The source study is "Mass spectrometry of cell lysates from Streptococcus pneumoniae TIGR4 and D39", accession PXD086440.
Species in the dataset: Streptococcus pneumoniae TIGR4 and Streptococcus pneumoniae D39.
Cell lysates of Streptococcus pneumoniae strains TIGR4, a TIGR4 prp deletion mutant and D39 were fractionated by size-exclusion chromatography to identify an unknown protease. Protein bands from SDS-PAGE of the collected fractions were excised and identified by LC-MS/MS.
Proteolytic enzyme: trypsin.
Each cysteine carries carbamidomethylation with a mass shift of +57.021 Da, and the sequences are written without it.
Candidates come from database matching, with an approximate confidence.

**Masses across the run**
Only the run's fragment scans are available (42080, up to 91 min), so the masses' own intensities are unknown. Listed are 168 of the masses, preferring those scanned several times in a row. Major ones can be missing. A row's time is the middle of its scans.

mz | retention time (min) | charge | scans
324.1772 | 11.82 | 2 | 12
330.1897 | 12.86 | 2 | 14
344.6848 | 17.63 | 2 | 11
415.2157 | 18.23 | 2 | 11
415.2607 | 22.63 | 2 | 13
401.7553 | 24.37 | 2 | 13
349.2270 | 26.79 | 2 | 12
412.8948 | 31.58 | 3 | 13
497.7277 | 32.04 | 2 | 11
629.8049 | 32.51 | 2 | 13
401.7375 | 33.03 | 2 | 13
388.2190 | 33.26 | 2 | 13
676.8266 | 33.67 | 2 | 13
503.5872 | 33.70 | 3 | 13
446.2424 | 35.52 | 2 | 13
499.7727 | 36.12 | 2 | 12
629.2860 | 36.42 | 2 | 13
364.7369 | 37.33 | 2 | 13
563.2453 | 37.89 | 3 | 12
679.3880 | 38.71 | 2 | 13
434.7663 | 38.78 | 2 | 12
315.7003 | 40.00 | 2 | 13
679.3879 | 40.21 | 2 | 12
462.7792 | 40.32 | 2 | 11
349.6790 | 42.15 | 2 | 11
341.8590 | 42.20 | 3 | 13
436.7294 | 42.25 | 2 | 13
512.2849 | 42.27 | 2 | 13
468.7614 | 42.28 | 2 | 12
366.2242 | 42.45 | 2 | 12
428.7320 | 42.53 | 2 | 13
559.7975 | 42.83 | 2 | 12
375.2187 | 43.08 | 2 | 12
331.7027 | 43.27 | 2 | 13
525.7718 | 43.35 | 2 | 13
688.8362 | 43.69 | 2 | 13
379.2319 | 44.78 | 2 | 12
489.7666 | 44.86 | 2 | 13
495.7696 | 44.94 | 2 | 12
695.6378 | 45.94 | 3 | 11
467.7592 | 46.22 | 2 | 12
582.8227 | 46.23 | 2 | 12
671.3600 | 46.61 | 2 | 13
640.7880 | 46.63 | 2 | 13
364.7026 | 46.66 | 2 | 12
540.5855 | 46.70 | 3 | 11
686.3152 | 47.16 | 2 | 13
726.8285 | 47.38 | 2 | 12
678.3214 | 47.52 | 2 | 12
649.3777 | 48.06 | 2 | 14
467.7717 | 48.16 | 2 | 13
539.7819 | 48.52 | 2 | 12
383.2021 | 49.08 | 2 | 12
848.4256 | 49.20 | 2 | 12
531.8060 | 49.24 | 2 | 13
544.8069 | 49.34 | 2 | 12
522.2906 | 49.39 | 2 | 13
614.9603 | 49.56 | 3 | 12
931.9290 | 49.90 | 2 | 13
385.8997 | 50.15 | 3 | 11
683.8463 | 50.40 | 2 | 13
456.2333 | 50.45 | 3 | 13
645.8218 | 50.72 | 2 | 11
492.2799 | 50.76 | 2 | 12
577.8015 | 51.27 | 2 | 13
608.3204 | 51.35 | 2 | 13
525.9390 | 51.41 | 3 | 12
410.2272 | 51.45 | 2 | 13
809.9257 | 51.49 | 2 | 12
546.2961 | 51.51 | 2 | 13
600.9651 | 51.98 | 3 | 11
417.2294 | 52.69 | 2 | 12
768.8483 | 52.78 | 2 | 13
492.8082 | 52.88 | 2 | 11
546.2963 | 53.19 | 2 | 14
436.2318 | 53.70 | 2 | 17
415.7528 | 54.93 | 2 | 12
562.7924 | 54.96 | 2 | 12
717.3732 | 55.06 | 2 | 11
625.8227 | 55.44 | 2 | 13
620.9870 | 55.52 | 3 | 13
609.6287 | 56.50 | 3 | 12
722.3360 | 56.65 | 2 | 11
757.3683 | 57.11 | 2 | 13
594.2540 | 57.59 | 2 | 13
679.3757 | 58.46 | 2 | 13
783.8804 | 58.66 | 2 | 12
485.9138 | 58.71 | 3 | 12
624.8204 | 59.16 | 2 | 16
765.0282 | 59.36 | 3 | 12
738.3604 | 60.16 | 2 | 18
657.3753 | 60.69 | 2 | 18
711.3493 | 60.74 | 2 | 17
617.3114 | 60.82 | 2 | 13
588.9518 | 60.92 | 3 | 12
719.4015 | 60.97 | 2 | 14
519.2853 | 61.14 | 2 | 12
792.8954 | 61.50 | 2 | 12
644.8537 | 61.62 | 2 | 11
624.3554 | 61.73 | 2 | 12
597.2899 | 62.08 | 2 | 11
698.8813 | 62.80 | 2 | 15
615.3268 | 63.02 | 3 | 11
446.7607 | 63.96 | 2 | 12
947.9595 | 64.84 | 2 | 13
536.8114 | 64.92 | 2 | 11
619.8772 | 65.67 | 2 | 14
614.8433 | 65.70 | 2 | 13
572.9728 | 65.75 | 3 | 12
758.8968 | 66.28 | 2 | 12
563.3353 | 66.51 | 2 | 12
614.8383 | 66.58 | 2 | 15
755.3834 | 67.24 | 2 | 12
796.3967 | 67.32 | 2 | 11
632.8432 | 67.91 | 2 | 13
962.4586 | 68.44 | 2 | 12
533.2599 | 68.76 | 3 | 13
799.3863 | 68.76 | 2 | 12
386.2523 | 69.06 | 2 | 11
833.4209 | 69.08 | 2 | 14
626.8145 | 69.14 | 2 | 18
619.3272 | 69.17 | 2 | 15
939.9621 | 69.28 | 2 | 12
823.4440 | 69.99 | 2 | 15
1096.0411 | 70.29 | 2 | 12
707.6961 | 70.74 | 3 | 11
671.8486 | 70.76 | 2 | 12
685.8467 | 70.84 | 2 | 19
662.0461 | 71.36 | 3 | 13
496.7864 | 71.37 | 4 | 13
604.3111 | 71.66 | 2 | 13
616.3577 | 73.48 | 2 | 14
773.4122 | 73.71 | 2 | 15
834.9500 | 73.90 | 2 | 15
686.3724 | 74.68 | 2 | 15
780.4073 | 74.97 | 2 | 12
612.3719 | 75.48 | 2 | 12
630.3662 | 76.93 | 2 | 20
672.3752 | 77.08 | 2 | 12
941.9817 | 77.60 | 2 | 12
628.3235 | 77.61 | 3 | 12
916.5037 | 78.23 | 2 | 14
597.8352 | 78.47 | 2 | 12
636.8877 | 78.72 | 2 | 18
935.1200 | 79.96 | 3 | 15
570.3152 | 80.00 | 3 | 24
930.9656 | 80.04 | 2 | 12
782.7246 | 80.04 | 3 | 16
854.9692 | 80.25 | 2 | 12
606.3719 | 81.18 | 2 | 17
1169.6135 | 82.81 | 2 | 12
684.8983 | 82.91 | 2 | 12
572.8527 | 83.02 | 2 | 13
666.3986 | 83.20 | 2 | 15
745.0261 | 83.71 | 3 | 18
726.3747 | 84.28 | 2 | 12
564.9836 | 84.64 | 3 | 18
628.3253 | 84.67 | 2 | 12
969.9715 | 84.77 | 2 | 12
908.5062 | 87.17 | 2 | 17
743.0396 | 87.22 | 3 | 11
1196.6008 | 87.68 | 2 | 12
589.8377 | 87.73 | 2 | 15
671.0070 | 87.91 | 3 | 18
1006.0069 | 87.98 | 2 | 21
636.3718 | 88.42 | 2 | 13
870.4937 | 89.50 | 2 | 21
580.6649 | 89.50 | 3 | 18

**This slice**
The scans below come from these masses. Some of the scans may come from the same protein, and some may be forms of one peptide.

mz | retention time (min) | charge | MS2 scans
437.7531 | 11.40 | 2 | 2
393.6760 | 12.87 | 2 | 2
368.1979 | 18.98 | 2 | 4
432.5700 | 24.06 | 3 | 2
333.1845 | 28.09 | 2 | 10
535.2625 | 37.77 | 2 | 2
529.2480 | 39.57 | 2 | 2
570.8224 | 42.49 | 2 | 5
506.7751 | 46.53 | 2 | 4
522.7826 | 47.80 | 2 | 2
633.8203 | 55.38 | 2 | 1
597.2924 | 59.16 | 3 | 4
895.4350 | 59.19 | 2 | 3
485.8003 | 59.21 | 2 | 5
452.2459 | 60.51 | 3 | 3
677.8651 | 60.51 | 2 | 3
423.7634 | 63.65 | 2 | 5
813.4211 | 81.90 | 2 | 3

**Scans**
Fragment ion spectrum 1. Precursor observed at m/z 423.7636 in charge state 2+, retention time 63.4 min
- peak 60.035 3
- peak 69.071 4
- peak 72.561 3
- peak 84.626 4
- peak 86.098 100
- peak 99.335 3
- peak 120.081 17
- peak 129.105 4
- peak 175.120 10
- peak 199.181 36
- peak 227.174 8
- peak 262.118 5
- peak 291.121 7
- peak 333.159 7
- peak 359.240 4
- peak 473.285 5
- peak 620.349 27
Sequence: ILFNAIR
Assignment confidence: highly likely
Source protein: Ribonuclease J (rnj, A0A0H2ZMS9)
Fragment ions: 86.098 -> imm(L/I), 120.081 -> imm(F), 175.120 -> y1, 199.181 -> a2, 227.174 -> b2, 262.118 -> int FN, 359.240 -> y3, 473.285 -> y4, 620.349 -> y5

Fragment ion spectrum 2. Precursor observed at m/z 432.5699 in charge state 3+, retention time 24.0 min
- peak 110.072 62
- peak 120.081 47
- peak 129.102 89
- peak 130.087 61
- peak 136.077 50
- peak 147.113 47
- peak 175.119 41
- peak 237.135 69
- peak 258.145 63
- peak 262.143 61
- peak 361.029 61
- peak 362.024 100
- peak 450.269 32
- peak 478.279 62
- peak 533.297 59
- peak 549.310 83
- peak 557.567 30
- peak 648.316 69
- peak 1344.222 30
Sequence: VHAGLAVDTGVEK
Assignment confidence: almost certain
Source protein: Ribonuclease J (rnj, A0A0H2ZMS9)
Fragment ions: 110.072 -> imm(H), 129.102 -> y1-H2O, 130.087 -> y1-NH3, 147.113 -> y1, 237.135 -> b2, 258.145 -> y2-H2O, 478.279 -> b5, 533.297 -> y5, 549.310 -> b6, 648.316 -> y6

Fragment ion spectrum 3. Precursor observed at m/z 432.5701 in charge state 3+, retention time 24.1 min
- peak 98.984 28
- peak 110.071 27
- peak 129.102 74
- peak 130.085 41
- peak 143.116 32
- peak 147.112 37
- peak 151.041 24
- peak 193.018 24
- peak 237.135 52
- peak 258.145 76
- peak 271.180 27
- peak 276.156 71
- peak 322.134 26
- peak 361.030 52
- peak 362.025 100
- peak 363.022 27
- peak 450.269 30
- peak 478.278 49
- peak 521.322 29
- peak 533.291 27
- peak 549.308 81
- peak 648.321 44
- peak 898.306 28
The same precursor as scan 2 and at about the same time. Shared peaks include scan 2's b2, b5, b6, y1, y5 and y6.
Sequence: VHAGLAVDTGVEK
Assignment confidence: almost certain
Source protein: Ribonuclease J (rnj, A0A0H2ZMS9)
Fragment ions: 110.071 -> imm(H), 129.102 -> y1-H2O, 130.085 -> y1-NH3, 147.112 -> y1, 237.135 -> b2, 258.145 -> y2-H2O, 276.156 -> y2, 478.278 -> b5, 521.322 -> a6, 533.291 -> y5, 549.308 -> b6, 648.321 -> y6

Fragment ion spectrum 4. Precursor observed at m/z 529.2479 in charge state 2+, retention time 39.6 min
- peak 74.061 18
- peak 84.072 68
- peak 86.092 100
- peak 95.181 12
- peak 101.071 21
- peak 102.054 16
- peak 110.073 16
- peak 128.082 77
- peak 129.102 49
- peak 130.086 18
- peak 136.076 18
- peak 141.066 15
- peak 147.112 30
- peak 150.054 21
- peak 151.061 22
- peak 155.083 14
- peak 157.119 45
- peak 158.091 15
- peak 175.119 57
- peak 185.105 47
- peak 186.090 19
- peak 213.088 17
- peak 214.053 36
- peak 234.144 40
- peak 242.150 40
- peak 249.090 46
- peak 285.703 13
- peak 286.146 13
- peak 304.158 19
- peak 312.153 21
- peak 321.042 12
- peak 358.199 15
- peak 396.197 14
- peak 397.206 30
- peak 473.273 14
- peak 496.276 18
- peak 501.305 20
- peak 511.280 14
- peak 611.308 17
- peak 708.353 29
Sequence: TM[Oxidation]TPDVYSK
Assignment confidence: almost certain
Source protein: Extracellular protein (SPD_0913, A0A0H2ZPS2)
Fragment ions: 74.061 -> a1, 129.102 -> y1-H2O, 130.086 -> y1-NH3, 136.076 -> imm(Y), 147.112 -> y1, 234.144 -> y2, 249.090 -> b2, 312.153 -> int PDV, 396.197 -> y7-H2O^2, 397.206 -> y3, 496.276 -> y4, 611.308 -> y5, 708.353 -> y6

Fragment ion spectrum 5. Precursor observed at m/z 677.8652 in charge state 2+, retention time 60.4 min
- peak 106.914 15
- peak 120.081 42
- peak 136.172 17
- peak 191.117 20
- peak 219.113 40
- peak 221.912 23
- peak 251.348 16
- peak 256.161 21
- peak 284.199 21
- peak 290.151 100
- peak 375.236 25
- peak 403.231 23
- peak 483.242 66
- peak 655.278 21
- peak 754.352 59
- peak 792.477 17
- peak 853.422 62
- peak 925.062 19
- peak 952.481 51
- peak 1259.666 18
Sequence: FAALVVVGDHNGR
Assignment confidence: almost certain
Source protein: Small ribosomal subunit protein uS5 (rpsE, Q04ML9)
Fragment ions: 120.081 -> imm(F), 191.117 -> a2, 219.113 -> b2, 290.151 -> b3, 375.236 -> a4, 403.231 -> b4, 483.242 -> y4, 655.278 -> y6, 754.352 -> y7, 853.422 -> y8, 952.481 -> y9

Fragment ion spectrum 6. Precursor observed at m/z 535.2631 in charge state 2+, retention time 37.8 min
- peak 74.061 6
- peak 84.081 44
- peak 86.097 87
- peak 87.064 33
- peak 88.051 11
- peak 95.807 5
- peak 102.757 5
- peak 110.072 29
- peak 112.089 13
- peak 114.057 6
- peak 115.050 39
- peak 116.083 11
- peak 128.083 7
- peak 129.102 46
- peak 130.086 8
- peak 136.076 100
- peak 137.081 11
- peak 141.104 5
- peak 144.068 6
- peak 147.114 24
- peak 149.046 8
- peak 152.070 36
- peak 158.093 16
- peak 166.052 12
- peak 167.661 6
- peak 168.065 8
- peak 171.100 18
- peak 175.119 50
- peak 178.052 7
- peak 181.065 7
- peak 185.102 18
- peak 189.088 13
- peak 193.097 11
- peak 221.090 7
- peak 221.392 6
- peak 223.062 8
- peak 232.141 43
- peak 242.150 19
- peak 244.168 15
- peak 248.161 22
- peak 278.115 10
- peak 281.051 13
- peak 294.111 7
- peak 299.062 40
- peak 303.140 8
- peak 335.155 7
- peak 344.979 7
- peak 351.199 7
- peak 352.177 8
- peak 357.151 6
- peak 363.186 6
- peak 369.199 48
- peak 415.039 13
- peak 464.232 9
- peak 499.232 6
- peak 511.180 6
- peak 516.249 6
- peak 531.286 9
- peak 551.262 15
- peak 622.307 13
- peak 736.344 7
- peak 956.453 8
Sequence: LGYNASTDTK
Assignment confidence: almost certain
Source protein: Extracellular protein (SPD_0913, A0A0H2ZPS2)
Fragment ions: 74.061 -> imm(T), 84.081 -> imm(K-NH3), 86.097 -> imm(L/I), 129.102 -> y1-H2O, 130.086 -> y1-NH3, 136.076 -> imm(Y), 137.081 -> imm(Y) iso1, 147.114 -> y1, 248.161 -> y2, 303.140 -> y6-NH3^2, 363.186 -> y3, 464.232 -> y4, 551.262 -> y5, 622.307 -> y6, 736.344 -> y7

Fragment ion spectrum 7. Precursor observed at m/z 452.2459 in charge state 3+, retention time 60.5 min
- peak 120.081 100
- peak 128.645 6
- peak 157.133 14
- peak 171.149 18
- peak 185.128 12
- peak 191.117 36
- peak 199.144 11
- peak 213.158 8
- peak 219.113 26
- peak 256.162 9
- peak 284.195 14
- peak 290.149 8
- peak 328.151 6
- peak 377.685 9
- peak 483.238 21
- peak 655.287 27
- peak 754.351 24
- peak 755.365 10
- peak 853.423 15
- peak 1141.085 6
Same neutral mass as scan 5, at another charge and at about the same time. Recurring here: scan 5's b2, b3, y4, y6, y7 and y8.
Sequence: FAALVVVGDHNGR
Assignment confidence: almost certain
Source protein: Small ribosomal subunit protein uS5 (rpsE, Q04ML9)
Fragment ions: 120.081 -> imm(F), 157.133 -> int AL-CO, 171.149 -> int VV-CO, 185.128 -> int AL, 191.117 -> a2, 199.144 -> int VV, 213.158 -> int LV, 219.113 -> b2, 284.195 -> int ALV, 290.149 -> b3, 328.151 -> y6^2, 377.685 -> y7^2, 483.238 -> y4, 655.287 -> y6, 754.351 -> y7, 853.423 -> y8

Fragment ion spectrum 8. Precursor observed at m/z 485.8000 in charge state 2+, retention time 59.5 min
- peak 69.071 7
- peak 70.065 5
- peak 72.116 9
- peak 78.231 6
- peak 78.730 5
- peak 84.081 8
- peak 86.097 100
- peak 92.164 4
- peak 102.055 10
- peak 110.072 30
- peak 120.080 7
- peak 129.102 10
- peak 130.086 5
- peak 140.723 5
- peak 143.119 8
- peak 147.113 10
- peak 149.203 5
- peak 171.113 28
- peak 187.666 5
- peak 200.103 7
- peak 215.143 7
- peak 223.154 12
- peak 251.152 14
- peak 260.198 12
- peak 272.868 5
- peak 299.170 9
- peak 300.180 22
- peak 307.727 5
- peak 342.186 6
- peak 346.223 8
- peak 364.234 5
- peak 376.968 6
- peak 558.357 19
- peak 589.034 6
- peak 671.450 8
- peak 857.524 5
Sequence: IGEIGAAVLK
Assignment confidence: almost certain
Source protein: Ribonuclease J (rnj, A0A0H2ZMS9)
Fragment ions: 84.081 -> imm(K-NH3), 86.097 -> imm(L/I), 102.055 -> imm(E), 129.102 -> y1-H2O, 130.086 -> y1-NH3, 143.119 -> a2, 147.113 -> y1, 171.113 -> b2, 200.103 -> int GAA, 260.198 -> y2, 299.170 -> int GAAV, 558.357 -> y6, 671.450 -> y7, 857.524 -> y9

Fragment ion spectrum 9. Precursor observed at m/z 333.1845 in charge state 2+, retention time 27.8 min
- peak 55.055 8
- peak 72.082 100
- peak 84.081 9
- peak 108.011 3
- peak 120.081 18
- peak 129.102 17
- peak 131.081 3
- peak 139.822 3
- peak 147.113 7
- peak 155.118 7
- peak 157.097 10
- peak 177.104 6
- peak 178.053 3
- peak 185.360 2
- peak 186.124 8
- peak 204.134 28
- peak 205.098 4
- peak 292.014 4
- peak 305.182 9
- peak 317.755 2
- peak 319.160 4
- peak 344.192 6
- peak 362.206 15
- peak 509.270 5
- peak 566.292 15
Sequence: VGFGTGK
Assignment confidence: almost certain
Source protein: Small ribosomal subunit protein uS5 (rpsE, Q04ML9)
Fragment ions: 72.082 -> imm(V), 84.081 -> imm(K-NH3), 120.081 -> imm(F), 129.102 -> a2, 147.113 -> y1, 157.097 -> b2, 186.124 -> y2-H2O, 204.134 -> y2, 205.098 -> int GF, 305.182 -> y3, 344.192 -> y4-H2O, 362.206 -> y4, 509.270 -> y5, 566.292 -> y6

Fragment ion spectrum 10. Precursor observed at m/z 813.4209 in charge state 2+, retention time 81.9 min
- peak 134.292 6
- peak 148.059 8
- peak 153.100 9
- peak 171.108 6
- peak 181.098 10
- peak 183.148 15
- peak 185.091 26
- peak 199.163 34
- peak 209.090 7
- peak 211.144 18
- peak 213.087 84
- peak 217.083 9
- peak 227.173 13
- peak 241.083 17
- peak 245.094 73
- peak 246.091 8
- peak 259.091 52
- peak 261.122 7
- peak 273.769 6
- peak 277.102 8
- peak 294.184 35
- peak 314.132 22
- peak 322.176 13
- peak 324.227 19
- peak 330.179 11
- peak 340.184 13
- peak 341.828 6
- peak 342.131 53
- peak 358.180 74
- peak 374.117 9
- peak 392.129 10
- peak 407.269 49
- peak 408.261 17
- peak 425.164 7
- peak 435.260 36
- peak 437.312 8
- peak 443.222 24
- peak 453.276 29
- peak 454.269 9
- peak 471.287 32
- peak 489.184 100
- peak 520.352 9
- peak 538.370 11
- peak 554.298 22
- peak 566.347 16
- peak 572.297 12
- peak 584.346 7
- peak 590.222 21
Sequence: EPIIIPM[Oxidation]ILTPDEE
Assignment confidence: almost certain
Source protein: Ribonuclease J (rnj, A0A0H2ZMS9)
Fragment ions: 148.059 -> y1, 209.090 -> b2-H2O, 259.091 -> y2-H2O, 277.102 -> y2, 314.132 -> int TPD, 322.176 -> b3-H2O, 324.227 -> int PII, 340.184 -> b3, 358.180 -> int IPM[Oxidation], 374.117 -> y3-H2O, 392.129 -> y3, 435.260 -> b4-H2O, 437.312 -> int PIII, 453.276 -> b4, 489.184 -> y4, 566.347 -> b5, 590.222 -> y5

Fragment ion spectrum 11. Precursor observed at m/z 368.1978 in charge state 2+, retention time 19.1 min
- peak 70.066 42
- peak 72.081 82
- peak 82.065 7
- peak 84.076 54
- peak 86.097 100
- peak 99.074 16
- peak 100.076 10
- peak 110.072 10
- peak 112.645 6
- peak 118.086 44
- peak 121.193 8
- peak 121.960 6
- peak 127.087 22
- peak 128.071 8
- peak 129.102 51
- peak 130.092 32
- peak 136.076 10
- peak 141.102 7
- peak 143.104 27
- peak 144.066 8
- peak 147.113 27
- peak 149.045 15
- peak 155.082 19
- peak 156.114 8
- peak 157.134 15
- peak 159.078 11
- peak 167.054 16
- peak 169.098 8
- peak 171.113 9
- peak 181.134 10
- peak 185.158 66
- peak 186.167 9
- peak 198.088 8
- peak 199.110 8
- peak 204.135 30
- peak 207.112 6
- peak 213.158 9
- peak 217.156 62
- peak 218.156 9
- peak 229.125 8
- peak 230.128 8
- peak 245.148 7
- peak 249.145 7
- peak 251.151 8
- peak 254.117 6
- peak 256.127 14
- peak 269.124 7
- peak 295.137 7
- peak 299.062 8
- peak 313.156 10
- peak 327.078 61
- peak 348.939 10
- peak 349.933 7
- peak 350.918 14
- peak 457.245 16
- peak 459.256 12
Sequence: no peptide assigned

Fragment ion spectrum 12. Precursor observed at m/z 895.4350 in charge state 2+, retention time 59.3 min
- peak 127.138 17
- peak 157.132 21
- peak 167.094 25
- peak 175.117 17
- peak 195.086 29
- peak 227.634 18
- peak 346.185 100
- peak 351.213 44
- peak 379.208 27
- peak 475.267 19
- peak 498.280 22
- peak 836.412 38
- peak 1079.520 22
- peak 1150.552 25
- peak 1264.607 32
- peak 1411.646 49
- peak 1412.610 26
Sequence: IAGHFNAQDIYVDGNR
Assignment confidence: highly likely
Source protein: Ribonuclease J (rnj, A0A0H2ZMS9)
Fragment ions: 157.132 -> a2, 167.094 -> int GH-CO, 175.117 -> y1, 195.086 -> int GH, 346.185 -> y3, 351.213 -> a4, 379.208 -> b4, 836.412 -> y7, 1079.520 -> y9, 1150.552 -> y10, 1264.607 -> y11, 1411.646 -> y12

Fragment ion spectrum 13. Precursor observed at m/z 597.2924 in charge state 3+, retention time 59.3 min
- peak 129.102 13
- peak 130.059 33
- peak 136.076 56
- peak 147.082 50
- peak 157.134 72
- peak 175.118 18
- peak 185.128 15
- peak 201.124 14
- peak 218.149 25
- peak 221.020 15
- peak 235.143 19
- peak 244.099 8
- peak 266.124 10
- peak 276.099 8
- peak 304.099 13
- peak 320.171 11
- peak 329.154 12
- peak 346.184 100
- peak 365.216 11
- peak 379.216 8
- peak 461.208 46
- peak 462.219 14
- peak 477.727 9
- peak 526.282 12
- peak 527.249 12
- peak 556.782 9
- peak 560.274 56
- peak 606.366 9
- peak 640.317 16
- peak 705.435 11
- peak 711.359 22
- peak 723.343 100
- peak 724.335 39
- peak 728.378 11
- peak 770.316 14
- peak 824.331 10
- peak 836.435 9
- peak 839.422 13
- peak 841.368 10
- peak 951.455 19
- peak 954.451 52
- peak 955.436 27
Same neutral mass as scan 12, in a different charge state and at about the same time. The peaks in common include scan 12's b4, y1 and y3.
Sequence: IAGHFNAQDIYVDGNR
Assignment confidence: almost certain
Source protein: Ribonuclease J (rnj, A0A0H2ZMS9)
Fragment ions: 136.076 -> imm(Y), 157.134 -> a2, 175.118 -> y1, 185.128 -> b2, 266.124 -> int AGH, 329.154 -> y3-NH3, 346.184 -> y3, 379.216 -> b4, 461.208 -> y4, 477.727 -> b9^2, 526.282 -> b5, 560.274 -> y5, 640.317 -> b6, 711.359 -> b7, 723.343 -> y6, 836.435 -> y7, 839.422 -> b8, 951.455 -> y8, 954.451 -> b9

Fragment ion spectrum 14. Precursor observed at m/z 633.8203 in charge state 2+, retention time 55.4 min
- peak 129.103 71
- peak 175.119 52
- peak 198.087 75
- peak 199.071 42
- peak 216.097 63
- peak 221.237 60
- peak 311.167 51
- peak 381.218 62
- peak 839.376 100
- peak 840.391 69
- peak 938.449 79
Sequence: QSIVSQAGDSFK
Assignment confidence: highly likely
Source protein: Extracellular protein (SPD_0913, A0A0H2ZPS2)
Fragment ions: 129.103 -> y1-H2O, 198.087 -> b2-H2O, 199.071 -> b2-NH3, 216.097 -> b2, 311.167 -> b3-H2O, 381.218 -> y3, 839.376 -> y8, 938.449 -> y9

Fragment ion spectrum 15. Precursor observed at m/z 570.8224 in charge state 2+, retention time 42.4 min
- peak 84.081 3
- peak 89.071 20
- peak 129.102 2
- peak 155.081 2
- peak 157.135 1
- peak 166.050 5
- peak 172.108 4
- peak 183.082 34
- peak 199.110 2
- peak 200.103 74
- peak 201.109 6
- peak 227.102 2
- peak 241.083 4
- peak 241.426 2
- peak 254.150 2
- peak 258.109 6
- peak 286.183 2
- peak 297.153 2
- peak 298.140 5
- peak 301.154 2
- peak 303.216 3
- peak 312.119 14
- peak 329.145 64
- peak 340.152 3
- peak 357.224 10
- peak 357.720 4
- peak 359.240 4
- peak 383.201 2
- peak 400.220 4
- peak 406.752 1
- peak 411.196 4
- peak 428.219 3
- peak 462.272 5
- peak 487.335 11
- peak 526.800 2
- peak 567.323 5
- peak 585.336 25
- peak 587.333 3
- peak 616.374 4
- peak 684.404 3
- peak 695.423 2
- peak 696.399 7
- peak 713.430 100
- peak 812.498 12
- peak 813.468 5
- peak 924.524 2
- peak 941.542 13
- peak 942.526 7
Sequence: AQEVPEAIRK
Assignment confidence: almost certain
Source protein: Small ribosomal subunit protein uS5 (rpsE, Q04ML9)
Fragment ions: 84.081 -> imm(K-NH3), 129.102 -> y1-H2O, 172.108 -> a2, 199.110 -> int PE-CO, 200.103 -> b2, 201.109 -> b2 iso1, 227.102 -> int PE, 258.109 -> int QE, 286.183 -> y2-NH3, 298.140 -> int PEA, 301.154 -> a3, 303.216 -> y2, 312.119 -> b3-NH3, 329.145 -> b3, 357.224 -> y6^2, 400.220 -> a4, 406.752 -> y7^2, 428.219 -> b4, 462.272 -> y8-H2O^2, 487.335 -> y4, 526.800 -> y9-NH3^2, 567.323 -> int PEAIR, 616.374 -> y5, 695.423 -> y6-H2O, 696.399 -> y6-NH3, 713.430 -> y6, 812.498 -> y7, 924.524 -> y8-NH3, 941.542 -> y8

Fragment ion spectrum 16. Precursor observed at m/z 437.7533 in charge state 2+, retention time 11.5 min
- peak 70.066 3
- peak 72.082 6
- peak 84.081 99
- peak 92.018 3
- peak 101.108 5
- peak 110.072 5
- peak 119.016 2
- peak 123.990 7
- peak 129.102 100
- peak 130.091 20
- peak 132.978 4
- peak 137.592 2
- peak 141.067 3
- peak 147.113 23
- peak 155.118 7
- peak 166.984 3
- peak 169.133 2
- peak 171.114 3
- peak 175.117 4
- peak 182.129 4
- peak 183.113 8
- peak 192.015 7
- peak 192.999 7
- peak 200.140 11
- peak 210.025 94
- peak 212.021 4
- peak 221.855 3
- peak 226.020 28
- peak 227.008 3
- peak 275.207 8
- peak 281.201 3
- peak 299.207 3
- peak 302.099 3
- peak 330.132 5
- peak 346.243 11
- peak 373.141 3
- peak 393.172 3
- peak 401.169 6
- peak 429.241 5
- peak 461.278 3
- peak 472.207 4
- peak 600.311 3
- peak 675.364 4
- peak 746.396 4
Sequence: KAVDDAKK
Assignment confidence: almost certain
Source protein: Small ribosomal subunit protein uS5 (rpsE, Q04ML9)
Fragment ions: 72.082 -> imm(V), 84.081 -> imm(K-NH3), 101.108 -> a1, 129.102 -> y1-H2O, 147.113 -> y1, 182.129 -> b2-H2O, 183.113 -> b2-NH3, 200.140 -> b2, 275.207 -> y2, 281.201 -> b3-H2O, 299.207 -> b3, 346.243 -> y3, 429.241 -> precursor-NH3^2, 461.278 -> y4, 600.311 -> b6, 675.364 -> y6, 746.396 -> y7

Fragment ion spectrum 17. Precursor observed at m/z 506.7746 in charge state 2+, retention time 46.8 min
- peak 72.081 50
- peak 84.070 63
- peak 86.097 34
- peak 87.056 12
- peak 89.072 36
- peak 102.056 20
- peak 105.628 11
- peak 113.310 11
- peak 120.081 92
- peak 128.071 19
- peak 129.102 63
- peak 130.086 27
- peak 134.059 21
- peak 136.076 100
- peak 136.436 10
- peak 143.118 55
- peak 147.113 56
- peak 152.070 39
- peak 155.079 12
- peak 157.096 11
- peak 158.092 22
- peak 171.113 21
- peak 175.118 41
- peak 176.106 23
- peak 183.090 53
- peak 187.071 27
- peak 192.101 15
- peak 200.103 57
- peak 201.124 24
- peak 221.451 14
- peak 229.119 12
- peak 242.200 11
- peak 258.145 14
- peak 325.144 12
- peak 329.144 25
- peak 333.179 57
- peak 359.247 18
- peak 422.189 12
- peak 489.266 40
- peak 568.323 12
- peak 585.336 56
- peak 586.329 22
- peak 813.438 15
Compared with scan 15, the neutral mass is about 128.10 Da lighter. The peaks in common include that scan's b2 and b3. Shifted by that mass: that scan's y2 to 175.118 (y1 here), y6 to 585.336 (y5 here), y8 to 813.438 (y7 here).
Sequence: AQEVPEAIR
Assignment confidence: almost certain
Source protein: Small ribosomal subunit protein uS5 (rpsE, Q04ML9)
Fragment ions: 72.081 -> imm(V), 86.097 -> imm(L/I), 102.056 -> imm(E), 158.092 -> y1-NH3, 175.118 -> y1, 200.103 -> b2, 329.144 -> b3, 585.336 -> y5, 813.438 -> y7

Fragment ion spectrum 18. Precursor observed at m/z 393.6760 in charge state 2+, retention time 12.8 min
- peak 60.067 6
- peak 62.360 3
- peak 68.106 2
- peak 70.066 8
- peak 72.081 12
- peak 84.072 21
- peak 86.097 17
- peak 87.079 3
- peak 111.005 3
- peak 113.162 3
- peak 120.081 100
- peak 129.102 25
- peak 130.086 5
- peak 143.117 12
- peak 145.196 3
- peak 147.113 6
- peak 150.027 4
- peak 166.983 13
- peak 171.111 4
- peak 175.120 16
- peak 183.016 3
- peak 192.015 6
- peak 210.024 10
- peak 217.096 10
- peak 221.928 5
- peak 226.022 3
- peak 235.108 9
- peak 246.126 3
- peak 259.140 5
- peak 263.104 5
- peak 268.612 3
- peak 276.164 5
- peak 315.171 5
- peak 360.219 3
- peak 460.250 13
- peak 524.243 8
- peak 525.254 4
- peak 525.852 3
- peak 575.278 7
Sequence: no reliable match

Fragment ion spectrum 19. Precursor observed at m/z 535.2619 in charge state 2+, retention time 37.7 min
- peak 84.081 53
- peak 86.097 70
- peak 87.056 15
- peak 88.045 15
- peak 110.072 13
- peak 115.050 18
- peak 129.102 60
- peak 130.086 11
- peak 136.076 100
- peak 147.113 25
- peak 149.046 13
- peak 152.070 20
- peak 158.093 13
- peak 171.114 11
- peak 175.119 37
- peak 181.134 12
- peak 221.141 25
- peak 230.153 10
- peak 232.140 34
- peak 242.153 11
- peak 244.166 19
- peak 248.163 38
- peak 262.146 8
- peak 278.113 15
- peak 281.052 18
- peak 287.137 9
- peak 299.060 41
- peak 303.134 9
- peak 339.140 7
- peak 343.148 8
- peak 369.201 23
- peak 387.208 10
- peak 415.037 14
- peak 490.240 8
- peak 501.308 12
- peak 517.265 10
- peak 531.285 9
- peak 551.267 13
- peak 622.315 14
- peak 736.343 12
The same precursor as scan 6 and at about the same time. The peaks in common include scan 6's y1, y2, y5, y6 and y7.
Sequence: LGYNASTDTK
Assignment confidence: almost certain
Source protein: Extracellular protein (SPD_0913, A0A0H2ZPS2)
Fragment ions: 84.081 -> imm(K-NH3), 86.097 -> imm(L/I), 87.056 -> imm(N), 129.102 -> y1-H2O, 130.086 -> y1-NH3, 136.076 -> imm(Y), 147.113 -> y1, 171.114 -> b2, 230.153 -> y2-H2O, 248.163 -> y2, 551.267 -> y5, 622.315 -> y6, 736.343 -> y7

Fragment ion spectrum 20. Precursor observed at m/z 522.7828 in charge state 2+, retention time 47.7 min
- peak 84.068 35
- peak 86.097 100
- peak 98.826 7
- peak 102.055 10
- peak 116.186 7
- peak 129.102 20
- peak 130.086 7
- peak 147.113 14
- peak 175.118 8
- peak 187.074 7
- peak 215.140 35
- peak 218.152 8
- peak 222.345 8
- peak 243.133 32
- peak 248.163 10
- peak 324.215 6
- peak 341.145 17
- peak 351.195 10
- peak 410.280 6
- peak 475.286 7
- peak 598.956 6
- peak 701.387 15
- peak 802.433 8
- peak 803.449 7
Sequence: IETPENITK
Assignment confidence: almost certain
Source protein: Extracellular protein (SPD_0913, A0A0H2ZPS2)
Fragment ions: 86.097 -> imm(L/I), 102.055 -> imm(E), 129.102 -> y1-H2O, 130.086 -> y1-NH3, 147.113 -> y1, 215.140 -> a2, 243.133 -> b2, 248.163 -> y2, 341.145 -> int PEN, 351.195 -> y6^2, 475.286 -> y4, 701.387 -> y6, 802.433 -> y7

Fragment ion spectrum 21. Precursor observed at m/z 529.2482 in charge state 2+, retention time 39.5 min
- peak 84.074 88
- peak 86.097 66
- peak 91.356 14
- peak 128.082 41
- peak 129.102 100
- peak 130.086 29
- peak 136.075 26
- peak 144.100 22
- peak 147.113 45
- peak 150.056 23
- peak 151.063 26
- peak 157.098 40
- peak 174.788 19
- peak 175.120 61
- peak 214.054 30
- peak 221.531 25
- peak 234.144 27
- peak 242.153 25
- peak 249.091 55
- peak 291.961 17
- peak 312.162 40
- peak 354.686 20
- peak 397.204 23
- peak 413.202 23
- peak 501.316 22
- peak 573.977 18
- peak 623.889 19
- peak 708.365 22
Same precursor as scan 4 and at about the same time. Shared peaks include that scan's b2, y1, y2, y3 and y6.
Sequence: TM[Oxidation]TPDVYSK
Assignment confidence: almost certain
Source protein: Extracellular protein (SPD_0913, A0A0H2ZPS2)
Fragment ions: 129.102 -> y1-H2O, 130.086 -> y1-NH3, 136.075 -> imm(Y), 147.113 -> y1, 234.144 -> y2, 249.091 -> b2, 354.686 -> y6^2, 397.204 -> y3, 413.202 -> int TPDV, 708.365 -> y6

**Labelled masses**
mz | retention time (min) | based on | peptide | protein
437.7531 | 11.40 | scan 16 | KAVDDAKK | rpsE
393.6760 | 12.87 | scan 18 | no label | -
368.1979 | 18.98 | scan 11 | no label | -
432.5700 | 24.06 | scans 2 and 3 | VHAGLAVDTGVEK | rnj
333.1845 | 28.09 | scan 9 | VGFGTGK | rpsE
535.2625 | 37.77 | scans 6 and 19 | LGYNASTDTK | Extracellular protein (A0A0H2ZPS2)
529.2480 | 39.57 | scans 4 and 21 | TM[Oxidation]TPDVYSK | Extracellular protein (A0A0H2ZPS2)
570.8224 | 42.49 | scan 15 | AQEVPEAIRK | rpsE
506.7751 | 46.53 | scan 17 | AQEVPEAIR | rpsE
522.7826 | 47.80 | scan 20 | IETPENITK | Extracellular protein (A0A0H2ZPS2)
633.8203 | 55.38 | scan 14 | QSIVSQAGDSFK | Extracellular protein (A0A0H2ZPS2)
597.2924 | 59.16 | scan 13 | IAGHFNAQDIYVDGNR | rnj
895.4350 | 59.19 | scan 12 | IAGHFNAQDIYVDGNR | rnj
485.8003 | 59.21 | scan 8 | IGEIGAAVLK | rnj
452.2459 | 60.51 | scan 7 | FAALVVVGDHNGR | rpsE
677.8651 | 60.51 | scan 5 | FAALVVVGDHNGR | rpsE
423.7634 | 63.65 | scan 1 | ILFNAIR | rnj
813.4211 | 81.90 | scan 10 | EPIIIPM[Oxidation]ILTPDEE | rnj

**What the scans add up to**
- Scans 1, 2, 3, 8, 10, 12 and 13: 5 peptides of Ribonuclease J (rnj, A0A0H2ZMS9). These scans cover residues 399-411, 432-457, 508-514 and 546-559 of its 559 residues.
- Scans 4, 6, 14, 19, 20 and 21: 4 peptides of Extracellular protein (SPD_0913, A0A0H2ZPS2). These scans cover residues 59-68, 72-80, 111-119 and 278-289 of its 324 residues.
- Scans 5, 7, 9, 15, 16 and 17: 5 peptides of Small ribosomal subunit protein uS5 (rpsE, Q04ML9). These scans cover residues 32-68 of its 164 residues.